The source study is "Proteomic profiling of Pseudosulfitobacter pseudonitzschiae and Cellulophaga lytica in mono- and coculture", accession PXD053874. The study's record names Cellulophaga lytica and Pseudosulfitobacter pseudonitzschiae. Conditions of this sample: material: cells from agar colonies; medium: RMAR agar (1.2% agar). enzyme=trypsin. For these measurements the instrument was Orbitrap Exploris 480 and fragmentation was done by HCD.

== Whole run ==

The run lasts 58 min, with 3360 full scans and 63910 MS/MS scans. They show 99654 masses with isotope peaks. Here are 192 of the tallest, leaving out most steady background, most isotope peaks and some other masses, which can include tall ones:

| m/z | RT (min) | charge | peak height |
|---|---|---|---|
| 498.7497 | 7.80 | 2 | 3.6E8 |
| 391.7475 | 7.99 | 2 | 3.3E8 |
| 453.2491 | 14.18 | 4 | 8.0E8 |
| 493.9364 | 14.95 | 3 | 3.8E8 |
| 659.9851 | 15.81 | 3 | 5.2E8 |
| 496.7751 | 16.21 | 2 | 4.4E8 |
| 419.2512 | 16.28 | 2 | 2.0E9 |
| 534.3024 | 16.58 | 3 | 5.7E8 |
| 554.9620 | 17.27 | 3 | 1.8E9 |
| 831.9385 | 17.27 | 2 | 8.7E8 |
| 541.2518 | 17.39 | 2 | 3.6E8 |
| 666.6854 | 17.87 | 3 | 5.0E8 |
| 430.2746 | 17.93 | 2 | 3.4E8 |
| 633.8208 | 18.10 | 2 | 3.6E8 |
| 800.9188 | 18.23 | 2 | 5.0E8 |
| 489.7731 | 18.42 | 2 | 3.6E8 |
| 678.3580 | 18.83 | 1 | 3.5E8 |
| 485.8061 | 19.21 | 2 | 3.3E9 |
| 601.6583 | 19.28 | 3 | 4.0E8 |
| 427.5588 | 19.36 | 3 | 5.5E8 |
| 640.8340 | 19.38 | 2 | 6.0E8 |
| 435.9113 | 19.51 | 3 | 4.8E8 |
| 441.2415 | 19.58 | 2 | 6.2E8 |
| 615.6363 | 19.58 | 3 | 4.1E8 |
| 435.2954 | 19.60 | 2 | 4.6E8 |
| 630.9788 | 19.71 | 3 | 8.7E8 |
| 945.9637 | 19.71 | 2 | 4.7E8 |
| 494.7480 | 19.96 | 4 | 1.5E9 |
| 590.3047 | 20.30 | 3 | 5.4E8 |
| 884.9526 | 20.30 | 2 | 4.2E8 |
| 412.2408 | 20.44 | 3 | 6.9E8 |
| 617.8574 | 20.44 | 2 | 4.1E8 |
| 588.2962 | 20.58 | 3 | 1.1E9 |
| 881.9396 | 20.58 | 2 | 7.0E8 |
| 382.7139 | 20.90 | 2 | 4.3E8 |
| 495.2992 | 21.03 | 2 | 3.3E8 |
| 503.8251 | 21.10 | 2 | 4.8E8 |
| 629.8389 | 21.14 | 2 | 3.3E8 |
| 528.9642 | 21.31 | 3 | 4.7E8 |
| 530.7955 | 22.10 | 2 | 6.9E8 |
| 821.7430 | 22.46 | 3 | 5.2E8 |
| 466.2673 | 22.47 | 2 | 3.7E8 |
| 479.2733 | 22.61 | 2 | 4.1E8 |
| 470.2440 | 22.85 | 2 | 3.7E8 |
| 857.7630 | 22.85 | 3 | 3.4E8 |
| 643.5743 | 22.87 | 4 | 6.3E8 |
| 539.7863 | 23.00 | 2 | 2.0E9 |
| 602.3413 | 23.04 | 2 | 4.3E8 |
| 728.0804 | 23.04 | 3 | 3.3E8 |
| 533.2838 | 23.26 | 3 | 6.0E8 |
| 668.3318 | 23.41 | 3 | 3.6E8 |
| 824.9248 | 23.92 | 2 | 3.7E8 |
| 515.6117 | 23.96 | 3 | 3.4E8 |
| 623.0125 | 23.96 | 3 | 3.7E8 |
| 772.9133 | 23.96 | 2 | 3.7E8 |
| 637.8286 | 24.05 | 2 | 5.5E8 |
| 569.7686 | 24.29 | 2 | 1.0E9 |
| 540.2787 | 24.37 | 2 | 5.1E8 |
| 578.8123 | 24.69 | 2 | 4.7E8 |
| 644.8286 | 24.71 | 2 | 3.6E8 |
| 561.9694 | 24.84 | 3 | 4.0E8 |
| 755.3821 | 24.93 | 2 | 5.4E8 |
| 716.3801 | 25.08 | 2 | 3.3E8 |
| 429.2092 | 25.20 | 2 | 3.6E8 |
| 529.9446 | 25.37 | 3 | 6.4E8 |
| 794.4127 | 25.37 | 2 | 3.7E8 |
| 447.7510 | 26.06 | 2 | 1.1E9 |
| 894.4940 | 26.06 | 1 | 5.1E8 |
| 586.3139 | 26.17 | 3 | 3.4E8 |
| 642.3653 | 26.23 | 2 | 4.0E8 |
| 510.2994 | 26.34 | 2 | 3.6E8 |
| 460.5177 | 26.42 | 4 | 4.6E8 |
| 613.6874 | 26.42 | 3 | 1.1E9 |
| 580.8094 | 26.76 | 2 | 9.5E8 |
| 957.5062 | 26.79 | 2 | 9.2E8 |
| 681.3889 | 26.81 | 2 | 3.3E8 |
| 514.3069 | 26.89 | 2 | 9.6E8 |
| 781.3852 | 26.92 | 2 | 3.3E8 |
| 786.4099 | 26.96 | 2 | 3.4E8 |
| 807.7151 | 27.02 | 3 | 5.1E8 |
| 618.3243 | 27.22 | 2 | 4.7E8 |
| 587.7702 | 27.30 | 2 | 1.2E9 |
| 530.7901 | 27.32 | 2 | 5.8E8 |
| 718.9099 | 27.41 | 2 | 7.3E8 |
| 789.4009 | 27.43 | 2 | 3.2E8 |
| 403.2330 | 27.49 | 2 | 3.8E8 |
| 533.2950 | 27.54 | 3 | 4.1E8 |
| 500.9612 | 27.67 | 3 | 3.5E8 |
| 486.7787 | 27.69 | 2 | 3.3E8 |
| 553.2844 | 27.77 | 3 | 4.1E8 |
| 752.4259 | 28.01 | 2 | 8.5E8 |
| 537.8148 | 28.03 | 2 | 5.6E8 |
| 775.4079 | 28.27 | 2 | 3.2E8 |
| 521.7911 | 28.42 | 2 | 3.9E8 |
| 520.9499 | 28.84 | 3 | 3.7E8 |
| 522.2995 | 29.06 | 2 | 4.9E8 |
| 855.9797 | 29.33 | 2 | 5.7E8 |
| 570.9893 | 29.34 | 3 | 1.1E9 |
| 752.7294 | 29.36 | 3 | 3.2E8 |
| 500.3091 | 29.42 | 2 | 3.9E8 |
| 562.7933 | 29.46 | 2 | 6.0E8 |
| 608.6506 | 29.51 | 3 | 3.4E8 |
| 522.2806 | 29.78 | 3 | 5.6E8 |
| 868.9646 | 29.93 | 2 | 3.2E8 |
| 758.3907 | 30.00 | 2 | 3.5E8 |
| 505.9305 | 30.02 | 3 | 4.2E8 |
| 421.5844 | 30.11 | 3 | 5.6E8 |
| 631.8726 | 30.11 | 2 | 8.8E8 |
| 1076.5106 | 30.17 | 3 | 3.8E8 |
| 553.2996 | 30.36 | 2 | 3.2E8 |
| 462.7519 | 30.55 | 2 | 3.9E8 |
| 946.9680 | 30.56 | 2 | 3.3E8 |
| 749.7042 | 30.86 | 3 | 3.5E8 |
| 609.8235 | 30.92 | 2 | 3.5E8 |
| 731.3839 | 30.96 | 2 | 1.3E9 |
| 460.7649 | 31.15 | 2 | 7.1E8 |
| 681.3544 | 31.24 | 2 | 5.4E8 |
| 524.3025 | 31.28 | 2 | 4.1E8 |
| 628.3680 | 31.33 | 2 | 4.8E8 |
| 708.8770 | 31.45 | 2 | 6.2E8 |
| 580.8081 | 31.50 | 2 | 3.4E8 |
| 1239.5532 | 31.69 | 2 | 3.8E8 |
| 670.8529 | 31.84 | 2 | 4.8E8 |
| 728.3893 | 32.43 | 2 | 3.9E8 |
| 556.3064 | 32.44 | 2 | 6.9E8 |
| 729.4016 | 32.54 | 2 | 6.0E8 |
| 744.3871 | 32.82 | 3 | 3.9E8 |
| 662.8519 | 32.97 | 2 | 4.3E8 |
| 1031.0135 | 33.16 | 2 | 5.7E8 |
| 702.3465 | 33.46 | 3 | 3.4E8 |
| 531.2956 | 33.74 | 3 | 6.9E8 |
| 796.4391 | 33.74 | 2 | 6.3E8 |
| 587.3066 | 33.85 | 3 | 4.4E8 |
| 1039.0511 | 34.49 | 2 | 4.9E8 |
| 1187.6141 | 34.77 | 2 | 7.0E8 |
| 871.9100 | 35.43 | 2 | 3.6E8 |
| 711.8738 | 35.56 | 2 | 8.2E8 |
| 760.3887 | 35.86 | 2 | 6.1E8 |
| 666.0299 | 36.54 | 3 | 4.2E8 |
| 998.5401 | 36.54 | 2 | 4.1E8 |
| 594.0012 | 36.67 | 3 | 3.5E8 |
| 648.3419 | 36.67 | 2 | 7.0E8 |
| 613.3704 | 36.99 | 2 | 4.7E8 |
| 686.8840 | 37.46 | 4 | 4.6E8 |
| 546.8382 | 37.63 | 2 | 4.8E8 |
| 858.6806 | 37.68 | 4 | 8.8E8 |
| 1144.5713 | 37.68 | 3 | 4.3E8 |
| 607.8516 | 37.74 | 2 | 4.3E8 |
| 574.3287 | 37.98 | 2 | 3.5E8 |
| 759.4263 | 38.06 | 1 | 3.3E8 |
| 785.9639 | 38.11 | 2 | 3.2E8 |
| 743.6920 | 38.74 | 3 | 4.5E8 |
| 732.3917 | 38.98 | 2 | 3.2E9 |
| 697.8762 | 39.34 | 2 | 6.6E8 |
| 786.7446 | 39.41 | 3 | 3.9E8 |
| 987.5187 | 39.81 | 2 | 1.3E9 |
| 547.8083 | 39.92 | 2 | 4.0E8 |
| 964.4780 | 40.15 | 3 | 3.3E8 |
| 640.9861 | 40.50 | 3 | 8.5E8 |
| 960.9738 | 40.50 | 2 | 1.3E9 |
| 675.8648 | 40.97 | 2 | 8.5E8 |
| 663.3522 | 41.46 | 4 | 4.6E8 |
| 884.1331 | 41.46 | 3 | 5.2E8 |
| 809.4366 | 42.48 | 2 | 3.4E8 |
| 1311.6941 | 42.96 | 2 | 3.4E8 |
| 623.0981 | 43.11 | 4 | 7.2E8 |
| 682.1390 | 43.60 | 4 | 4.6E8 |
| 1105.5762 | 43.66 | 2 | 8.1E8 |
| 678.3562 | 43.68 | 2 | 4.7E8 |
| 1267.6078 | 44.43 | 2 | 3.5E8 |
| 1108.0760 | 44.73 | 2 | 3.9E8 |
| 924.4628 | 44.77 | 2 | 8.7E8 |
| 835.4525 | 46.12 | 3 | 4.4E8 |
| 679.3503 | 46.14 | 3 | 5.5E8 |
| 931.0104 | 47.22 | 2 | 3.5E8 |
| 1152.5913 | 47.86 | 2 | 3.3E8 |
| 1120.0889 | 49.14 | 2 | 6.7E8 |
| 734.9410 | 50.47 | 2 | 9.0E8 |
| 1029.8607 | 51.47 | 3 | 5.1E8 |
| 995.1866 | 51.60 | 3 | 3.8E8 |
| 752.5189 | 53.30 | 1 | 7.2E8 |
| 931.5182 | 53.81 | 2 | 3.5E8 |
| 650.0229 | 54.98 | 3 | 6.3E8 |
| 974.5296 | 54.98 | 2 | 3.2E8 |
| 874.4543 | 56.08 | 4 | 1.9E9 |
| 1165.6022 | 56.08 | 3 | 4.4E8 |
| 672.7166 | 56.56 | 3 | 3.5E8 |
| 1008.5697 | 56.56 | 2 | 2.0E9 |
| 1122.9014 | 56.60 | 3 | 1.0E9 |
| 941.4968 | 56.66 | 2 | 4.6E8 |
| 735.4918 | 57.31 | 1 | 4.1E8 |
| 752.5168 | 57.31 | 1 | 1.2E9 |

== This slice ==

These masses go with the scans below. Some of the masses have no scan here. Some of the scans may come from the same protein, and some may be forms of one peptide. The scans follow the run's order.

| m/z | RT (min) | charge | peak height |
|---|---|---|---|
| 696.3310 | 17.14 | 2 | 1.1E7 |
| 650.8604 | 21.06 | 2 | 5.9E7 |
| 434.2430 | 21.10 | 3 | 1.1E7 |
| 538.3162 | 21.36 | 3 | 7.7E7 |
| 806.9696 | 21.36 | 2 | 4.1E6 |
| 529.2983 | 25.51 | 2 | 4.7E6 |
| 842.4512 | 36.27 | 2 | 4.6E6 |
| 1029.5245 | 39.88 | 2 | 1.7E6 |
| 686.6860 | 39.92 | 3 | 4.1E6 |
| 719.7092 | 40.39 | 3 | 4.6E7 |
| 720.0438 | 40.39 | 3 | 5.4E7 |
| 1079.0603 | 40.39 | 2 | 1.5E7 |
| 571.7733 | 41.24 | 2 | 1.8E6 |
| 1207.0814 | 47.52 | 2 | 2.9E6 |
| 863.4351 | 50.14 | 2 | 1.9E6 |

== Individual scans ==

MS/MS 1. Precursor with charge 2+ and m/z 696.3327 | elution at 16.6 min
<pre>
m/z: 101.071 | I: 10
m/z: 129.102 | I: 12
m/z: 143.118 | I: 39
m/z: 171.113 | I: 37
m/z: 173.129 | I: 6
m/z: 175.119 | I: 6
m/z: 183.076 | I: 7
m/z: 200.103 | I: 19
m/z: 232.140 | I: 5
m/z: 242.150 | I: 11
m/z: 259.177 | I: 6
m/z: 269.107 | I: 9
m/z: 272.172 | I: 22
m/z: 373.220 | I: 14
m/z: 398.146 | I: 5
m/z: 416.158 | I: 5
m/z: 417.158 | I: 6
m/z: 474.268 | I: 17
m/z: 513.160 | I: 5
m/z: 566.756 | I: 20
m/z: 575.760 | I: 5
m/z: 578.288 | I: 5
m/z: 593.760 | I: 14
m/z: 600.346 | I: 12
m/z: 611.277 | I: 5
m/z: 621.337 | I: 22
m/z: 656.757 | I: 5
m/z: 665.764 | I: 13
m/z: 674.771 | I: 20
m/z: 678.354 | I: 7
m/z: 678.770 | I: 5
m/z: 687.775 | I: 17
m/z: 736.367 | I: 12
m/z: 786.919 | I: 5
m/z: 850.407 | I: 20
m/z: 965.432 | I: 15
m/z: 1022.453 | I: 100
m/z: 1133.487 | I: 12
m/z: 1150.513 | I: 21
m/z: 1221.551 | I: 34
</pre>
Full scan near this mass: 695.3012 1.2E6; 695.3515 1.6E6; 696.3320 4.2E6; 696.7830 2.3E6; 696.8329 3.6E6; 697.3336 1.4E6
Explained peaks:
y1: 175.119
y2: 272.172
y3: 373.220
y4: 474.268
y5: 621.337
y6: 736.367
y7: 850.407
y8: 965.432
y9: 1022.453
y10: 1150.513
y10^2: 575.760
y11: 1221.551
y11^2: 611.277
b2: 171.113
b3: 242.150
y10-NH3: 1133.487
y10-H2O^2: 566.756
a2: 143.118
AQ internal: 200.103
imm. Q: 101.071
Candidate sequences:
1. AVAQGDNDFTTPR 99%

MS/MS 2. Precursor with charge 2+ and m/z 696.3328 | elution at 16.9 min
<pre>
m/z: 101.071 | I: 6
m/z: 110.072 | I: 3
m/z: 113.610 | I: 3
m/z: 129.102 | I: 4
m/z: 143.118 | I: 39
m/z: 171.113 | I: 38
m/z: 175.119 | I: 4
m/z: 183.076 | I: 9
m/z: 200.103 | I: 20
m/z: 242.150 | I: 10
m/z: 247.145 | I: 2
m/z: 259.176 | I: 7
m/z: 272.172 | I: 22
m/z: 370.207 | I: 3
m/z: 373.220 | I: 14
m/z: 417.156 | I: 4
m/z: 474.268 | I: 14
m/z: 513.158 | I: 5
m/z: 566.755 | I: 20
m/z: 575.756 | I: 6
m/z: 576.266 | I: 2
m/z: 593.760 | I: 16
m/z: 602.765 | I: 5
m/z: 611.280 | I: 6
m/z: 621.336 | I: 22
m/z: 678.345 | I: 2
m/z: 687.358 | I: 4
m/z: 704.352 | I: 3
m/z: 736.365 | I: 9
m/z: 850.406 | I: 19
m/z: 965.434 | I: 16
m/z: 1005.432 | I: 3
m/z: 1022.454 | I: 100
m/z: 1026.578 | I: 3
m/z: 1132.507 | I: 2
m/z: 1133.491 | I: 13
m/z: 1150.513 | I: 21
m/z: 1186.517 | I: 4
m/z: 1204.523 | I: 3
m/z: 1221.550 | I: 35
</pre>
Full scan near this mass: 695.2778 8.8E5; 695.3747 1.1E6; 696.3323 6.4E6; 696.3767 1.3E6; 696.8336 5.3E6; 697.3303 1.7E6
The same precursor as scan 1 and at about the same time. The peaks in common include scan 1's y6, y7, y8, y9, y10, y10^2, y11 and y11^2.
Explained peaks:
y1: 175.119
y2: 272.172
y3: 373.220
y4: 474.268
y5: 621.336
y6: 736.365
y7: 850.406
y8: 965.434
y9: 1022.454
y10: 1150.513
y10^2: 575.756
y11: 1221.550
y11^2: 611.280
b2: 171.113
b3: 242.150
b4: 370.207
y9-NH3: 1005.432
y10-H2O: 1132.507
y10-NH3: 1133.491
y10-H2O^2: 566.755
y11-NH3: 1204.523
y11-NH3^2: 602.765
a2: 143.118
AQ internal: 200.103
imm. Q: 101.071
Candidate sequences:
1. AVAQGDNDFTTPR 99%

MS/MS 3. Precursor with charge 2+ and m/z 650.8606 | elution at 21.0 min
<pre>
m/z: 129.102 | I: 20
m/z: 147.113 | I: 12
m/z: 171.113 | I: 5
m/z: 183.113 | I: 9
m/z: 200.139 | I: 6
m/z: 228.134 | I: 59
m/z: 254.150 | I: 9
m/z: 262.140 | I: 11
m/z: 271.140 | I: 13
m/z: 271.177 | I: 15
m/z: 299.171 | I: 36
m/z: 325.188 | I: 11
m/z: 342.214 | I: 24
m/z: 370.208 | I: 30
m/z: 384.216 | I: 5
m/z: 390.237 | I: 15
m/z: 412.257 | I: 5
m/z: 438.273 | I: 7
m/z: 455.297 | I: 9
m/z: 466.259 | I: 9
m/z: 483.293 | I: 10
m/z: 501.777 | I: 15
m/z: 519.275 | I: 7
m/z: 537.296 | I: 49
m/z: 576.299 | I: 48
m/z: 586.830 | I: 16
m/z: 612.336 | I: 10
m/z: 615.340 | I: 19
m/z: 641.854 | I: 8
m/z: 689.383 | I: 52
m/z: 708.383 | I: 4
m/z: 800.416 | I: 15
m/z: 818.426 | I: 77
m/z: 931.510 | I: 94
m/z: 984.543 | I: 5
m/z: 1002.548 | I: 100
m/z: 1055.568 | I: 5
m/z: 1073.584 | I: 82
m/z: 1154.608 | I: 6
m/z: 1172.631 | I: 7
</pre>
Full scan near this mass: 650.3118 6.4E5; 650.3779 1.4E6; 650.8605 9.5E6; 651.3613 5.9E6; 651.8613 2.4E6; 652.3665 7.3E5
Explained peaks:
y1: 147.113
y2: 262.140
y3: 390.237
y4: 519.275
y5: 576.299
y6: 689.383
y7: 818.426
y8: 931.510
y8^2: 466.259
y9: 1002.548
y9^2: 501.777
y10: 1073.584
y10^2: 537.296
y11^2: 586.830
y12^2: 615.340
b3: 228.134
b4: 299.171
b5: 370.208
b6: 483.293
b7: 612.336
b12: 1154.608
y1-H2O: 129.102
y7-H2O: 800.416
y9-H2O: 984.543
y10-H2O: 1055.568
a3: 200.139
a4: 271.177
a5: 342.214
a6: 455.297
precursor-H2O^2: 641.854
VA internal: 171.113
Candidate sequences:
1. AGVAALELGEKDK 99%

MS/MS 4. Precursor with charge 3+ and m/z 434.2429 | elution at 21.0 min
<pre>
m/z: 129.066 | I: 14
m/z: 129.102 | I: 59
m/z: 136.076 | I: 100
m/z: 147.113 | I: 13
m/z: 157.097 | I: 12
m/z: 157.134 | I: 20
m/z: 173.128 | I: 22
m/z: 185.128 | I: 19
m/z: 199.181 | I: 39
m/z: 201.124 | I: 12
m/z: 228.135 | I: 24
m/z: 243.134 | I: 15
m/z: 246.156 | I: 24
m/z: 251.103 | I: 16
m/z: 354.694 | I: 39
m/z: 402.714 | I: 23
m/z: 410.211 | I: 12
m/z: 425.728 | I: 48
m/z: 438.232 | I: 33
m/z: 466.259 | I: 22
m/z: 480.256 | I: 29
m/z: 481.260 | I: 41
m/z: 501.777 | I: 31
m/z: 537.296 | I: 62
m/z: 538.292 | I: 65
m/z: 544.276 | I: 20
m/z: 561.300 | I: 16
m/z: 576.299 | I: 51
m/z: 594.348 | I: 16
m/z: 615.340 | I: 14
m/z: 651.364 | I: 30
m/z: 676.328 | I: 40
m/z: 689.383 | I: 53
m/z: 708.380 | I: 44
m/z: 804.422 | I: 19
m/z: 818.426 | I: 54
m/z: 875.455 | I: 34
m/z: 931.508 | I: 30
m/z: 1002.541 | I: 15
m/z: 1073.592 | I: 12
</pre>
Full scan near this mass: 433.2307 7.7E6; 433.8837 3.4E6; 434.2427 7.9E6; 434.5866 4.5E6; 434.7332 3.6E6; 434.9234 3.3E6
The same neutral mass as scan 3, at another charge and at about the same time. Recurring here: scan 3's y7, y8, y8^2, y9, y9^2, y10, y10^2 and y12^2.
Explained peaks:
y1: 147.113
y5: 576.299
y6: 689.383
y7: 818.426
y8: 931.508
y8^2: 466.259
y9: 1002.541
y9^2: 501.777
y10: 1073.592
y10^2: 537.296
y12^2: 615.340
b2: 129.066
b3: 228.135
y1-H2O: 129.102
Candidate sequences:
1. AGVAALELGEKDK 99%

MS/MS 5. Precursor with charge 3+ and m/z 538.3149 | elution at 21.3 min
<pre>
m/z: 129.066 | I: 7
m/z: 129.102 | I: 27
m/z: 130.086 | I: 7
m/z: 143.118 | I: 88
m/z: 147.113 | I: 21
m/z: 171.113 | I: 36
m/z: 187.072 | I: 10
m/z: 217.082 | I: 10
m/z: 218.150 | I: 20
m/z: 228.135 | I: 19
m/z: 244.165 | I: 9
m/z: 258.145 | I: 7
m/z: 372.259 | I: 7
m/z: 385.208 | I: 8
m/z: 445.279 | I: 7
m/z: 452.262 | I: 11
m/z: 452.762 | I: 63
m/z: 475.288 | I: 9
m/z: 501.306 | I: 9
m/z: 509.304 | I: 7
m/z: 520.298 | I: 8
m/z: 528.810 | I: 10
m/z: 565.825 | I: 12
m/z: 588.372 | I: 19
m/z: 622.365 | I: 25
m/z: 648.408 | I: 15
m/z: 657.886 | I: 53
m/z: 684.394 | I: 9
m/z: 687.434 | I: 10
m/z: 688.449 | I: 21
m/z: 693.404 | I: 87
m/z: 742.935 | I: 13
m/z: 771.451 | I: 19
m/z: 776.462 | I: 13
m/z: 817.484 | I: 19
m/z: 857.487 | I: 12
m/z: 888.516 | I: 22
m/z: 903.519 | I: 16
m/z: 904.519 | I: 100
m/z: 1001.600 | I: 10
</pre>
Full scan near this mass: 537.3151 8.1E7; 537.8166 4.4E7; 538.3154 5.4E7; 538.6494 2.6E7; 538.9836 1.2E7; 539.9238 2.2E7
Against scan 4, the neutral mass is about 312.22 Da heavier. Shared peaks include scan 4's b2, b3 and y1. Moved by the same mass, divided by the ion's charge: that scan's y5 to 888.516 (y8 here), y6 to 1001.600 (y9 here), y8^2 to 622.365 (y11^2 here), y9^2 to 657.886 (y12^2 here), y10^2 to 693.404 (y13^2 here).
Explained peaks:
y1: 147.113
y8: 888.516
y9: 1001.600
y9^2: 501.306
y10^2: 565.825
y11^2: 622.365
y12^2: 657.886
y13^2: 693.404
y14^2: 742.935
y15^2: 771.451
b2: 129.066
b3: 228.135
b11^2: 520.298
y1-H2O: 129.102
y1-NH3: 130.086
y13-H2O^2: 684.394
AALE internal: 385.208
Candidate sequences:
1. AGVAALELGEKDKALK 99%
Likely co-fragmented peptide: GISEVLKEAK (2+), giving b2 171.113, y2 218.150, b3 258.145, y4 475.288, y5 588.372, y8 903.519

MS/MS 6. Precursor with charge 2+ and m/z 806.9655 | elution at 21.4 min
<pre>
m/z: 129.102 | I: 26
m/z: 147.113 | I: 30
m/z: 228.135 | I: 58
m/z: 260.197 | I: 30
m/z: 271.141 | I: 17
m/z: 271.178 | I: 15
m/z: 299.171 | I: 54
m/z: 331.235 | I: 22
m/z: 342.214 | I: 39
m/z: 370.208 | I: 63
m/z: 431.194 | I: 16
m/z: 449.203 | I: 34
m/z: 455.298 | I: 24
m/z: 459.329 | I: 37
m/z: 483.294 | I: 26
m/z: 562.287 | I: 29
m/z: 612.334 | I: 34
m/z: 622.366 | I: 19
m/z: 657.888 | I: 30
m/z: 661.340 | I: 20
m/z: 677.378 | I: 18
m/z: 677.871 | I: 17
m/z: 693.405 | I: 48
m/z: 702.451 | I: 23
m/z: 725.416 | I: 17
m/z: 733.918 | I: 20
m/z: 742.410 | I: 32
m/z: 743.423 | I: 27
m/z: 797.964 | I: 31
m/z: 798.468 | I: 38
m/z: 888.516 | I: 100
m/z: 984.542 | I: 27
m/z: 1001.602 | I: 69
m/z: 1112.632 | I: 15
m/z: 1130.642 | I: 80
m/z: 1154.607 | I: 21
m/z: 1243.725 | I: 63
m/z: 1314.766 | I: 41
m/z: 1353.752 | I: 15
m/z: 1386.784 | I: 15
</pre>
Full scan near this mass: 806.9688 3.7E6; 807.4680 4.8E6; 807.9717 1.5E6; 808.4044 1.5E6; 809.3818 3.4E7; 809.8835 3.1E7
The same neutral mass as scan 5, at another charge and at about the same time. Recurring here: scan 5's b3, y1, y8, y9, y11^2, y12^2 and y13^2.
Explained peaks:
y1: 147.113
y2: 260.197
y3: 331.235
y4: 459.329
y6: 702.451
y8: 888.516
y9: 1001.602
y10: 1130.642
y11: 1243.725
y11^2: 622.366
y12: 1314.766
y12^2: 657.888
y13^2: 693.405
b3: 228.135
b4: 299.171
b5: 370.208
b6: 483.294
b7: 612.334
b8: 725.416
b12: 1154.607
b14: 1353.752
b14^2: 677.378
b15^2: 733.918
y1-H2O: 129.102
y10-H2O: 1112.632
a4: 271.178
a5: 342.214
a6: 455.298
precursor-H2O^2: 797.964
precursor-H2O^2+i: 798.468
Candidate sequences:
1. AGVAALELGEKDKALK 99%

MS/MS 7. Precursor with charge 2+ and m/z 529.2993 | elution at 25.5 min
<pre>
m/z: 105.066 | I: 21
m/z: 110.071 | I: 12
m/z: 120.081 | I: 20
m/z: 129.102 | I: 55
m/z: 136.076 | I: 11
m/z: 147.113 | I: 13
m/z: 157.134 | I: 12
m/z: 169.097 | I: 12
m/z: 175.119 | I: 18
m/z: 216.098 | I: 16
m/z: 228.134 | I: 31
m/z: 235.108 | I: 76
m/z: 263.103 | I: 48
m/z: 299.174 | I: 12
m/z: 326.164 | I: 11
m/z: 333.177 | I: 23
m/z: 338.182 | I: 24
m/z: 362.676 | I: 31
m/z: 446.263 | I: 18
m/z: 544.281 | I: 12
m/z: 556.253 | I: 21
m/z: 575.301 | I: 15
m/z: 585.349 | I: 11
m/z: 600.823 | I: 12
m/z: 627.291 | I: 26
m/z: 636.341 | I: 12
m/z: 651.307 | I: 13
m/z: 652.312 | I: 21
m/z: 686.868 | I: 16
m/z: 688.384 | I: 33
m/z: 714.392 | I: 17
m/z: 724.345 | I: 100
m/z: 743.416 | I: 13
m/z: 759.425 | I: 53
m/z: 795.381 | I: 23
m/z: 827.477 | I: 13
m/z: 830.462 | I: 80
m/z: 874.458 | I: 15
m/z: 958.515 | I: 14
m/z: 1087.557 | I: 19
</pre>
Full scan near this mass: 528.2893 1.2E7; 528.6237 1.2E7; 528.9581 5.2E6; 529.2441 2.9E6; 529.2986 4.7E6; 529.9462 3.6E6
Against scan 3, this peptide measures about 243.12 Da lighter. Recurring here: that scan's b3, b4 and y1. Shifted by that mass: scan 3's y5 to 333.177 (y3 here), y6 to 446.263 (y4 here), y7 to 575.301 (y5 here), y8 to 688.384 (y6 here), y9 to 759.425 (y7 here).
Explained peaks:
y1: 147.113
y3: 333.177
y4: 446.263
y5: 575.301
y6: 688.384
y7: 759.425
y8: 830.462
b3: 228.134
b4: 299.174
y1-H2O: 129.102
Candidate sequences:
1. AGVAALELGEK 99%
Likely co-fragmented peptide: SQTAIEMLEKNPAR (3+), giving y1 175.119, b2 216.098, y5 585.349, y6 714.392, y7 827.477, y8 958.515, y9 1087.557

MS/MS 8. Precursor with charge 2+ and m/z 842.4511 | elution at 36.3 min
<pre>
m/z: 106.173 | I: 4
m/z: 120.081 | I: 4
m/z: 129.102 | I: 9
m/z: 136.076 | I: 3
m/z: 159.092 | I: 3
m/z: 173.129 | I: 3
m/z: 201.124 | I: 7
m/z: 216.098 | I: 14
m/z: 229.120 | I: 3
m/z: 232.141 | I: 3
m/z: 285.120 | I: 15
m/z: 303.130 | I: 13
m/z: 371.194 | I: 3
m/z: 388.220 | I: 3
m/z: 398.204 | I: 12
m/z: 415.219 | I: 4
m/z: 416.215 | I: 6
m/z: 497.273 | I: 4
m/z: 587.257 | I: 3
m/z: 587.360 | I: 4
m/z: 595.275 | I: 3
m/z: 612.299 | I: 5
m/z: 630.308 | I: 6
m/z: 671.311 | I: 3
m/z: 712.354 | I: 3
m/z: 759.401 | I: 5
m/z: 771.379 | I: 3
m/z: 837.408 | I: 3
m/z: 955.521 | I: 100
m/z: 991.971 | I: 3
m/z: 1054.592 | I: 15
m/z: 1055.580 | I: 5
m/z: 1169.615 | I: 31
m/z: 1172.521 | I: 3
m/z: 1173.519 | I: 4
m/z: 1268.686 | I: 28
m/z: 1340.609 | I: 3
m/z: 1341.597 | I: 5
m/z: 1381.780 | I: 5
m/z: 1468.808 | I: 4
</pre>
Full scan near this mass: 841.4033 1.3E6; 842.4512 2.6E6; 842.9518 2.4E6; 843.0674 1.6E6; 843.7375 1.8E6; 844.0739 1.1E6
Explained peaks:
y2: 232.141
y7: 759.401
y9: 955.521
y10: 1054.592
y11: 1169.615
y12: 1268.686
y13: 1381.780
y14: 1468.808
b2: 216.098
b3: 303.130
b4: 416.215
b6: 630.308
b3-H2O: 285.120
b4-H2O: 398.204
b5-H2O: 497.273
b6-H2O: 612.299
b7-NH3: 712.354
a4: 388.220
SI-CO internal: 173.129
SI internal: 201.124
SIVD internal: 415.219
Candidate sequences:
1. TNSIVDVPVGDELLGR 99%

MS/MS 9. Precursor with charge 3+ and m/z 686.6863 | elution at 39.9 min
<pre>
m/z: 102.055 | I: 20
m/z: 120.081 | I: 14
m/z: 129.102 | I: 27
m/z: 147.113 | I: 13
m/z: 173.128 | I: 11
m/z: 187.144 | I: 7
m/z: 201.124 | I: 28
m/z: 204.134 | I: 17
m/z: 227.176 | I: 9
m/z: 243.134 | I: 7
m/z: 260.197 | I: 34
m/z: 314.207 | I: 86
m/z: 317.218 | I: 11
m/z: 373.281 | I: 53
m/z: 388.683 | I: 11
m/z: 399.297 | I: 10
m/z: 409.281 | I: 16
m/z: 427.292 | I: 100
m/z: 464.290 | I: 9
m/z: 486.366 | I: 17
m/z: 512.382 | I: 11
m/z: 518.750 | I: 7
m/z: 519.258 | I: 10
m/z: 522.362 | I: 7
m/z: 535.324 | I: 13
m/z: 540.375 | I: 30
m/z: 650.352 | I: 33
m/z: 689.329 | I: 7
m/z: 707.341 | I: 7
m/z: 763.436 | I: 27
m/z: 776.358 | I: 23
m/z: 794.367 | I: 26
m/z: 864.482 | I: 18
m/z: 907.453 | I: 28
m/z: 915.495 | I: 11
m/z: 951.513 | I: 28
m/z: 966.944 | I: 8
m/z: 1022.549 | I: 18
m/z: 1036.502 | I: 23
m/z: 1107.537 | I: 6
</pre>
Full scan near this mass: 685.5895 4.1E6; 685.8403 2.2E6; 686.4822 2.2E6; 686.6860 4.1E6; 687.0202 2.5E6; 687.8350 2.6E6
Explained peaks:
y1: 147.113
y2: 204.134
y3: 317.218
y4: 464.290
y5: 535.324
y6: 650.352
y7: 763.436
y8: 864.482
y9: 951.513
y10: 1022.549
b4: 519.258
b6: 707.341
b7: 794.367
b8: 907.453
b9: 1036.502
b9^2: 518.750
b10: 1107.537
y1-H2O: 129.102
b6-H2O: 689.329
b7-H2O: 776.358
b7-H2O^2: 388.683
SL-CO internal: 173.128
SL internal: 201.124
LE internal: 243.134
imm. E: 102.055
imm. F: 120.081
Candidate sequences:
1. KNEFSTSLEASTIDAFIGK 99%

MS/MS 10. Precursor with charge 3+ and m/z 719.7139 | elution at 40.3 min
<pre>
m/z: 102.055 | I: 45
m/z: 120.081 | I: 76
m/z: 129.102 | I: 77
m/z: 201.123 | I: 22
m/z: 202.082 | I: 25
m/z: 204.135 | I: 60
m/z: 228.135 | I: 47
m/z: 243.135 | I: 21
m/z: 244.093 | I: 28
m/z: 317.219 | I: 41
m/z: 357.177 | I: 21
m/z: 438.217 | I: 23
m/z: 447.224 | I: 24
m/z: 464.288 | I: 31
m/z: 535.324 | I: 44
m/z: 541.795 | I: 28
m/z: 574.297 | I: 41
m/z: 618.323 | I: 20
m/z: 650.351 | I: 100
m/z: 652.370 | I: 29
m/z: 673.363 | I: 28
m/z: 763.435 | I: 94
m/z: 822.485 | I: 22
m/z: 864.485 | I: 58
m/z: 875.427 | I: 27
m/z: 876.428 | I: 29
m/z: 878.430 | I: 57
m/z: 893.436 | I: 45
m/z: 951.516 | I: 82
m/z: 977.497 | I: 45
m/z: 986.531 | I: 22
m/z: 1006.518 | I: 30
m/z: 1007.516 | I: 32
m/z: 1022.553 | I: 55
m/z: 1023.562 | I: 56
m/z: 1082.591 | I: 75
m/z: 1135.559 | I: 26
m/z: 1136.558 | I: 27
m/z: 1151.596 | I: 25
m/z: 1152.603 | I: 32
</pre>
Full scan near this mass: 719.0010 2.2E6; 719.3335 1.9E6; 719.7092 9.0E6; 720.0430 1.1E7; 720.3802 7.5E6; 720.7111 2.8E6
Relative to scan 9, the neutral mass is about 99.08 Da heavier. Shared peaks include scan 9's y3, y4, y5, y6, y7, y8, y9 and y10. Shifted by that mass: that scan's b7 to 893.436 (b8 here), b8 to 1006.518 (b9 here), b9 to 1135.559 (b10 here).
Explained peaks:
y2: 204.135
y3: 317.219
y4: 464.288
y5: 535.324
y6: 650.351
y7: 763.435
y8: 864.485
y9: 951.516
y10: 1022.553
y11: 1151.596
b5: 618.323
b8: 893.436
b8^2: 447.224
b9: 1006.518
b10: 1135.559
b18^2: 977.497
y1-H2O: 129.102
b8-H2O: 875.427
b8-H2O^2: 438.217
SL internal: 201.123
LE internal: 243.135
NE internal: 244.093
imm. E: 102.055
imm. F: 120.081
b8-H2O+i: 876.428
b9+i: 1007.516
y10+i: 1023.562
b10+i: 1136.558
y11+i: 1152.603
Candidate sequences:
1. VKNEFSTSLEASTIDAFIGK 90%

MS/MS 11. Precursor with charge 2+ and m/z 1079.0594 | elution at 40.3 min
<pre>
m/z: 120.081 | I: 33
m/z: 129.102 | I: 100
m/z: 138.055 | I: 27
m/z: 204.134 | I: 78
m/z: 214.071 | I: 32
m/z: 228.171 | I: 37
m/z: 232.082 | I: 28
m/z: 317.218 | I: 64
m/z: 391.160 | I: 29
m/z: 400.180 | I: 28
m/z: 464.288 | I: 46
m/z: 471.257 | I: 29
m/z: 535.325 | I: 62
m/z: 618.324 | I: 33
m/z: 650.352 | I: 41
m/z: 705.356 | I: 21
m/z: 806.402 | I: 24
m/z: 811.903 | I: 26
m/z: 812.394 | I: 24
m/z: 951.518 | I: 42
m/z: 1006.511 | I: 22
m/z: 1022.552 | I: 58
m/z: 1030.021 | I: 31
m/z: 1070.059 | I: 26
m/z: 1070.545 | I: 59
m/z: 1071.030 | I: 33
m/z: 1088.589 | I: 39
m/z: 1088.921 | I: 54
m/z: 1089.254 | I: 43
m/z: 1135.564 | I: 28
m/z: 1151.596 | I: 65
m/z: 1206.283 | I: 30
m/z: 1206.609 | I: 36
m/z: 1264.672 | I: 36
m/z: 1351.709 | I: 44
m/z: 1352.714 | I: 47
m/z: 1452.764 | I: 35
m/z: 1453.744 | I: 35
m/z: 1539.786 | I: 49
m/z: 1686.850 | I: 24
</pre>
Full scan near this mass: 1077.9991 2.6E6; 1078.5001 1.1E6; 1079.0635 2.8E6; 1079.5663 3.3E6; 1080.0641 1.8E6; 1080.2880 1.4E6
Same neutral mass as scan 10, at another charge and at about the same time. Recurring here: that scan's y2, y3, y4, y5, y6, y9, y10 and y11.
Explained peaks:
y2: 204.134
y3: 317.218
y4: 464.288
y5: 535.325
y6: 650.352
y9: 951.518
y10: 1022.552
y11: 1151.596
y12: 1264.672
y13: 1351.709
y14: 1452.764
y15: 1539.786
y16: 1686.850
b2: 228.171
b4: 471.257
b5: 618.324
b6: 705.356
b7: 806.402
b9: 1006.511
b10: 1135.564
b11: 1206.609
b15^2: 811.903
y1-H2O: 129.102
precursor-H2O^2: 1070.059
precursor-NH3^2: 1070.545
NEF internal: 391.160
imm. F: 120.081
y13+i: 1352.714
Candidate sequences:
1. VKNEFSTSLEASTIDAFIGK 99%

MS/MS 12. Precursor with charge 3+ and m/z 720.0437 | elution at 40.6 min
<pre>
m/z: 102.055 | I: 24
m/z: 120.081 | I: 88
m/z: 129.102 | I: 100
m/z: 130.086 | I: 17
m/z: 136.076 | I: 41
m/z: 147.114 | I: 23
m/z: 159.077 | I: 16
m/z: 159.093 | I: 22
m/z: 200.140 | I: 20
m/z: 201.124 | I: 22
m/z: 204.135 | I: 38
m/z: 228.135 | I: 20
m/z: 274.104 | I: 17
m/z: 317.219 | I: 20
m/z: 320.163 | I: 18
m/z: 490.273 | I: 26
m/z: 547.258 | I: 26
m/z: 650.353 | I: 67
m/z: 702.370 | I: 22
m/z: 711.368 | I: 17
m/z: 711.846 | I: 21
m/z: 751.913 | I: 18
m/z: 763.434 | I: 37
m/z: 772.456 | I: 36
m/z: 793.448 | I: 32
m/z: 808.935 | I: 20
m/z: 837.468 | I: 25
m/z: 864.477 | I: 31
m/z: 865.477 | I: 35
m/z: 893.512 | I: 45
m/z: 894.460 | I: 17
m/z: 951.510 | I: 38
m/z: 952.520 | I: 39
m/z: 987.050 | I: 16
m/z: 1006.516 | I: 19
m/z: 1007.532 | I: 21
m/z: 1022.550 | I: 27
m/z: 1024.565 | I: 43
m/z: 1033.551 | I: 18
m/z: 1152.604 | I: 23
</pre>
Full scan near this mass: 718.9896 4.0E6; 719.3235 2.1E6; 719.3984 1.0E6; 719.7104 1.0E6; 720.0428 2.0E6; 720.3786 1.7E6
Explained peaks:
y1: 147.114
y2: 204.135
y3: 317.219
y6: 650.353
y7: 763.434
y8: 864.477
y9: 951.510
y10: 1022.550
b9: 1006.516
y1-H2O: 129.102
y1-NH3: 130.086
imm. E: 102.055
imm. F: 120.081
y8+i: 865.477
y9+i: 952.520
Candidate sequences:
1. VKNEFSTSLEASTIDAFIGK at M+1 90%

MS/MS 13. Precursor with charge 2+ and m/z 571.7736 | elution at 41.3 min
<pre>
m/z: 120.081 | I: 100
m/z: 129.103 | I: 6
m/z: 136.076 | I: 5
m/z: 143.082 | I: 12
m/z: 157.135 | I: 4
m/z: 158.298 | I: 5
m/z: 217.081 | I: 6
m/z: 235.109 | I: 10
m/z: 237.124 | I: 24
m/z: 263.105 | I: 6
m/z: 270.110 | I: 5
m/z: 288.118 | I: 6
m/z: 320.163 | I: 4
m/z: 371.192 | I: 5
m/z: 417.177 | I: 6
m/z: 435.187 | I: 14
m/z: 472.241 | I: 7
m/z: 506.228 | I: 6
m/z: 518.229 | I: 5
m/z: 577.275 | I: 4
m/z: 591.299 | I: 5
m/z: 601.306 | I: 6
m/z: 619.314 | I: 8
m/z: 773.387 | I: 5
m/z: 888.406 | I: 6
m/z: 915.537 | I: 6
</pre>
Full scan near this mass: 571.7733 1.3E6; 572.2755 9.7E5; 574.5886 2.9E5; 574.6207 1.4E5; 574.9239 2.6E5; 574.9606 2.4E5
Explained peaks:
y2: 237.124
b2: 143.082
b4: 371.192
b5: 472.241
b6: 619.314
y4-H2O: 435.187
y5-H2O: 506.228
b8-H2O: 773.387
b9-H2O: 888.406
DT internal: 217.081
DF-CO internal: 235.109
DF internal: 263.105
ATD-H2O internal: 270.110
ATD internal: 288.118
TFA internal: 320.163
imm. F: 120.081
Candidate sequences:
1. AALDTFATDFA 99%

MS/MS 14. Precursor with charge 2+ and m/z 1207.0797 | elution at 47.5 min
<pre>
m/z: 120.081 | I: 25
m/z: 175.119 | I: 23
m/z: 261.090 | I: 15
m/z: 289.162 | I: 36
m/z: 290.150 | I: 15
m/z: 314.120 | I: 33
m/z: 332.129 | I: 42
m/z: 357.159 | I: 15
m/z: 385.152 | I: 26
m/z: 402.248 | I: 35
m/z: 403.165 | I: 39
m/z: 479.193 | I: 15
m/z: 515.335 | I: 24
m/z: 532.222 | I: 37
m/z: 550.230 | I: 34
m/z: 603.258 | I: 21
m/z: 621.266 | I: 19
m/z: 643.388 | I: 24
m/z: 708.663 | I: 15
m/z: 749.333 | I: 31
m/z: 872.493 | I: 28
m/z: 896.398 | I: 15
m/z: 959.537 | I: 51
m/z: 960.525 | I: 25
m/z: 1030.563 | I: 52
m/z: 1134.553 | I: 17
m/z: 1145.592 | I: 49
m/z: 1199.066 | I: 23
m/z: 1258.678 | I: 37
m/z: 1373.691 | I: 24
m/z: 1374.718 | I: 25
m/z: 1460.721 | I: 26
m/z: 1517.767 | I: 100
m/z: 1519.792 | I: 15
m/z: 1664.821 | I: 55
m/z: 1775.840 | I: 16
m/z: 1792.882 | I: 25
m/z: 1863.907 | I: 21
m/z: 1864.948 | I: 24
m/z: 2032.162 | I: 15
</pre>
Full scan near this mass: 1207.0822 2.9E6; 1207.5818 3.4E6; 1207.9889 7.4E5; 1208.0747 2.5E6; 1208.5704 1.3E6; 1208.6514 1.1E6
Explained peaks:
y1: 175.119
y2: 289.162
y3: 402.248
y4: 515.335
y5: 643.388
y7: 872.493
y8: 959.537
y9: 1030.563
y10: 1145.592
y11: 1258.678
y12: 1373.691
y13: 1460.721
y14: 1517.767
y15: 1664.821
y16: 1792.882
y17: 1863.907
b2: 261.090
b3: 332.129
b4: 403.165
b5: 550.230
b6: 621.266
b7: 749.333
b8: 896.398
y16-NH3: 1775.840
b3-H2O: 314.120
b4-H2O: 385.152
b5-H2O: 532.222
b6-H2O: 603.258
AAF internal: 290.150
imm. F: 120.081
Candidate sequences:
1. EMAAFAQFGSDLDASTQQLLNR 99%

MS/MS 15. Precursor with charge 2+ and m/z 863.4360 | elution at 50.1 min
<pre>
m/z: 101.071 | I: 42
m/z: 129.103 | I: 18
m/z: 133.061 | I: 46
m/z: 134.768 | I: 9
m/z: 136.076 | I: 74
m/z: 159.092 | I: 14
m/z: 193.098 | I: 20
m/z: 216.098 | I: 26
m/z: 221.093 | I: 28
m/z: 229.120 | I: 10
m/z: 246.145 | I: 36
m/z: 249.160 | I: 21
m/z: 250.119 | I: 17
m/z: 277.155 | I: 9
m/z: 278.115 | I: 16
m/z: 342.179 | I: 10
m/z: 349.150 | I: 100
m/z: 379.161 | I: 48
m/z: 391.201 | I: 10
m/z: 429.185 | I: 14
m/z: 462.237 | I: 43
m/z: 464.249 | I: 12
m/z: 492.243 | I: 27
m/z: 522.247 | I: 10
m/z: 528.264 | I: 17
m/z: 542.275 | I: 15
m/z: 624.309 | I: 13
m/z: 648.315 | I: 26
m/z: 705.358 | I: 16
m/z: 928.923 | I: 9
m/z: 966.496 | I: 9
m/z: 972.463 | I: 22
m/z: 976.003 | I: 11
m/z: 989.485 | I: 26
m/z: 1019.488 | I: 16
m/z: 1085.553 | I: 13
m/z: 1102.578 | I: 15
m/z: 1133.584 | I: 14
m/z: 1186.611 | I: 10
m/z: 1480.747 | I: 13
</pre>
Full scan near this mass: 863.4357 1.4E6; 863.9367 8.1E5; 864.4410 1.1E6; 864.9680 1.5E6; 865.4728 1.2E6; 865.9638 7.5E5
Explained peaks:
y1: 133.061
y2: 246.145
y5: 624.309
b2: 221.093
b3: 349.150
b4: 462.237
b5: 648.315
b8: 989.485
b9: 1102.578
b12: 1480.747
y2-NH3: 229.120
y3-H2O: 391.201
b8-NH3: 972.463
b9-NH3: 1085.553
b10-NH3: 1186.611
a2: 193.098
TN internal: 216.098
YI-CO internal: 249.160
NY-CO internal: 250.119
YI internal: 277.155
NY internal: 278.115
QNV internal: 342.179
TNY internal: 379.161
IWQN internal: 542.275
imm. Q: 101.071
imm. Y: 136.076
imm. W: 159.092
Candidate sequences:
1. GYQIWQNVITNYIN 99%

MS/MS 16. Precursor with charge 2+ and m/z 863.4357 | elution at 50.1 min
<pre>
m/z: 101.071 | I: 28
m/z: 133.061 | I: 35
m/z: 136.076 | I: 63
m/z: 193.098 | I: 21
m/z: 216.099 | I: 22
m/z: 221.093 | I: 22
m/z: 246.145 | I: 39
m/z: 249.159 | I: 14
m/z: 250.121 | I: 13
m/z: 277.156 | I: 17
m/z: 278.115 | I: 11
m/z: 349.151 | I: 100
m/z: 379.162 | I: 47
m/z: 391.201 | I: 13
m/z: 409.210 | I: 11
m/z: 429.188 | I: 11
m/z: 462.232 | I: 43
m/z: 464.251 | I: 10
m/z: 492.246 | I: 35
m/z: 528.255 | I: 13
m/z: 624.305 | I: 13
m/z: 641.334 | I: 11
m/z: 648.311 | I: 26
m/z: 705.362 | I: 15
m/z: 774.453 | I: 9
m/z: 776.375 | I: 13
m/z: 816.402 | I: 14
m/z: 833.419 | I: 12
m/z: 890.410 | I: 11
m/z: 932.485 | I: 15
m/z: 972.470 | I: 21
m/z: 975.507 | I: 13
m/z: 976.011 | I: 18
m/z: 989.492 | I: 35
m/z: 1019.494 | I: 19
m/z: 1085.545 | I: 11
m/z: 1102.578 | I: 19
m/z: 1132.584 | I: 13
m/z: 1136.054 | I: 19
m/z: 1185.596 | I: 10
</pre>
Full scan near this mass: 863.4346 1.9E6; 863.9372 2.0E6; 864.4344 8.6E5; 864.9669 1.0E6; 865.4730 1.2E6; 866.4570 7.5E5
The same precursor as scan 15 and at about the same time. Shared peaks include scan 15's b3, b4, b5, b8, b9, y1, y2 and y5.
Explained peaks:
y1: 133.061
y2: 246.145
y3: 409.210
y5: 624.305
b2: 221.093
b3: 349.151
b4: 462.232
b5: 648.311
b6: 776.375
b7: 890.410
b8: 989.492
b9: 1102.578
y3-H2O: 391.201
y8-H2O: 932.485
b8-NH3: 972.470
b9-NH3: 1085.545
b10-H2O: 1185.596
a2: 193.098
TN internal: 216.099
YI-CO internal: 249.159
NY-CO internal: 250.121
YI internal: 277.156
NY internal: 278.115
TNY internal: 379.162
WQN internal: 429.188
ITNY internal: 492.246
WQNV internal: 528.255
imm. Q: 101.071
imm. Y: 136.076
Candidate sequences:
1. GYQIWQNVITNYIN 99%

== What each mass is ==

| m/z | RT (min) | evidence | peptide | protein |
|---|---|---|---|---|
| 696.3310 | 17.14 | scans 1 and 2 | AVAQGDNDFTTPR | Tetratricopeptide TPR_2 repeat-containing protein (F0RH57) |
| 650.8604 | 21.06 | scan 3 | AGVAALELGEKDK | Tetratricopeptide TPR_2 repeat-containing protein (F0RH57) |
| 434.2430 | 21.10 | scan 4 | AGVAALELGEKDK | Tetratricopeptide TPR_2 repeat-containing protein (F0RH57) |
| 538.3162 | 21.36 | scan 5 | AGVAALELGEKDKALK | Tetratricopeptide TPR_2 repeat-containing protein (F0RH57) |
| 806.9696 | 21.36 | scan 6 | AGVAALELGEKDKALK | Tetratricopeptide TPR_2 repeat-containing protein (F0RH57) |
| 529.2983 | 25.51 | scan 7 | AGVAALELGEK | Tetratricopeptide TPR_2 repeat-containing protein (F0RH57) |
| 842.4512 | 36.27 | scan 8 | TNSIVDVPVGDELLGR | atpA |
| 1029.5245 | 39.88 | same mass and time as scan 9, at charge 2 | KNEFSTSLEASTIDAFIGK | Tetratricopeptide TPR_2 repeat-containing protein (F0RH57) |
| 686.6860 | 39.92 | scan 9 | KNEFSTSLEASTIDAFIGK | Tetratricopeptide TPR_2 repeat-containing protein (F0RH57) |
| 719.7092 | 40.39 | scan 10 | VKNEFSTSLEASTIDAFIGK | Tetratricopeptide TPR_2 repeat-containing protein (F0RH57) |
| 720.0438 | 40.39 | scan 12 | VKNEFSTSLEASTIDAFIGK at M+1 | Tetratricopeptide TPR_2 repeat-containing protein (F0RH57) |
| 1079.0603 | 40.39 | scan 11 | VKNEFSTSLEASTIDAFIGK | Tetratricopeptide TPR_2 repeat-containing protein (F0RH57) |
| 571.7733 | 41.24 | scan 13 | AALDTFATDFA | atpA |
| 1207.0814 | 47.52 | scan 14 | EMAAFAQFGSDLDASTQQLLNR | atpA |
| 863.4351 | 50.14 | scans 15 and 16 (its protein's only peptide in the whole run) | GYQIWQNVITNYIN | Lipolytic protein G-D-S-L family (F0RFF7) (rests on one peptide) |

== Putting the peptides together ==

- Scans 1, 2, 3, 4, 5, 6, 7, 9, 10, 11 and 12: 6 peptides of Tetratricopeptide TPR_2 repeat-containing protein (Celly_0260, F0RH57). These scans cover residues 195-207, 212-227 and 232-251 of its 253 residues.
- Scans 8, 13 and 14: 3 peptides of ATP synthase subunit alpha (atpA, A0A221K2J3, Pseudosulfitobacter pseudonitzschiae). These scans cover residues 91-106, 401-422 and 502-512 of its 512 residues.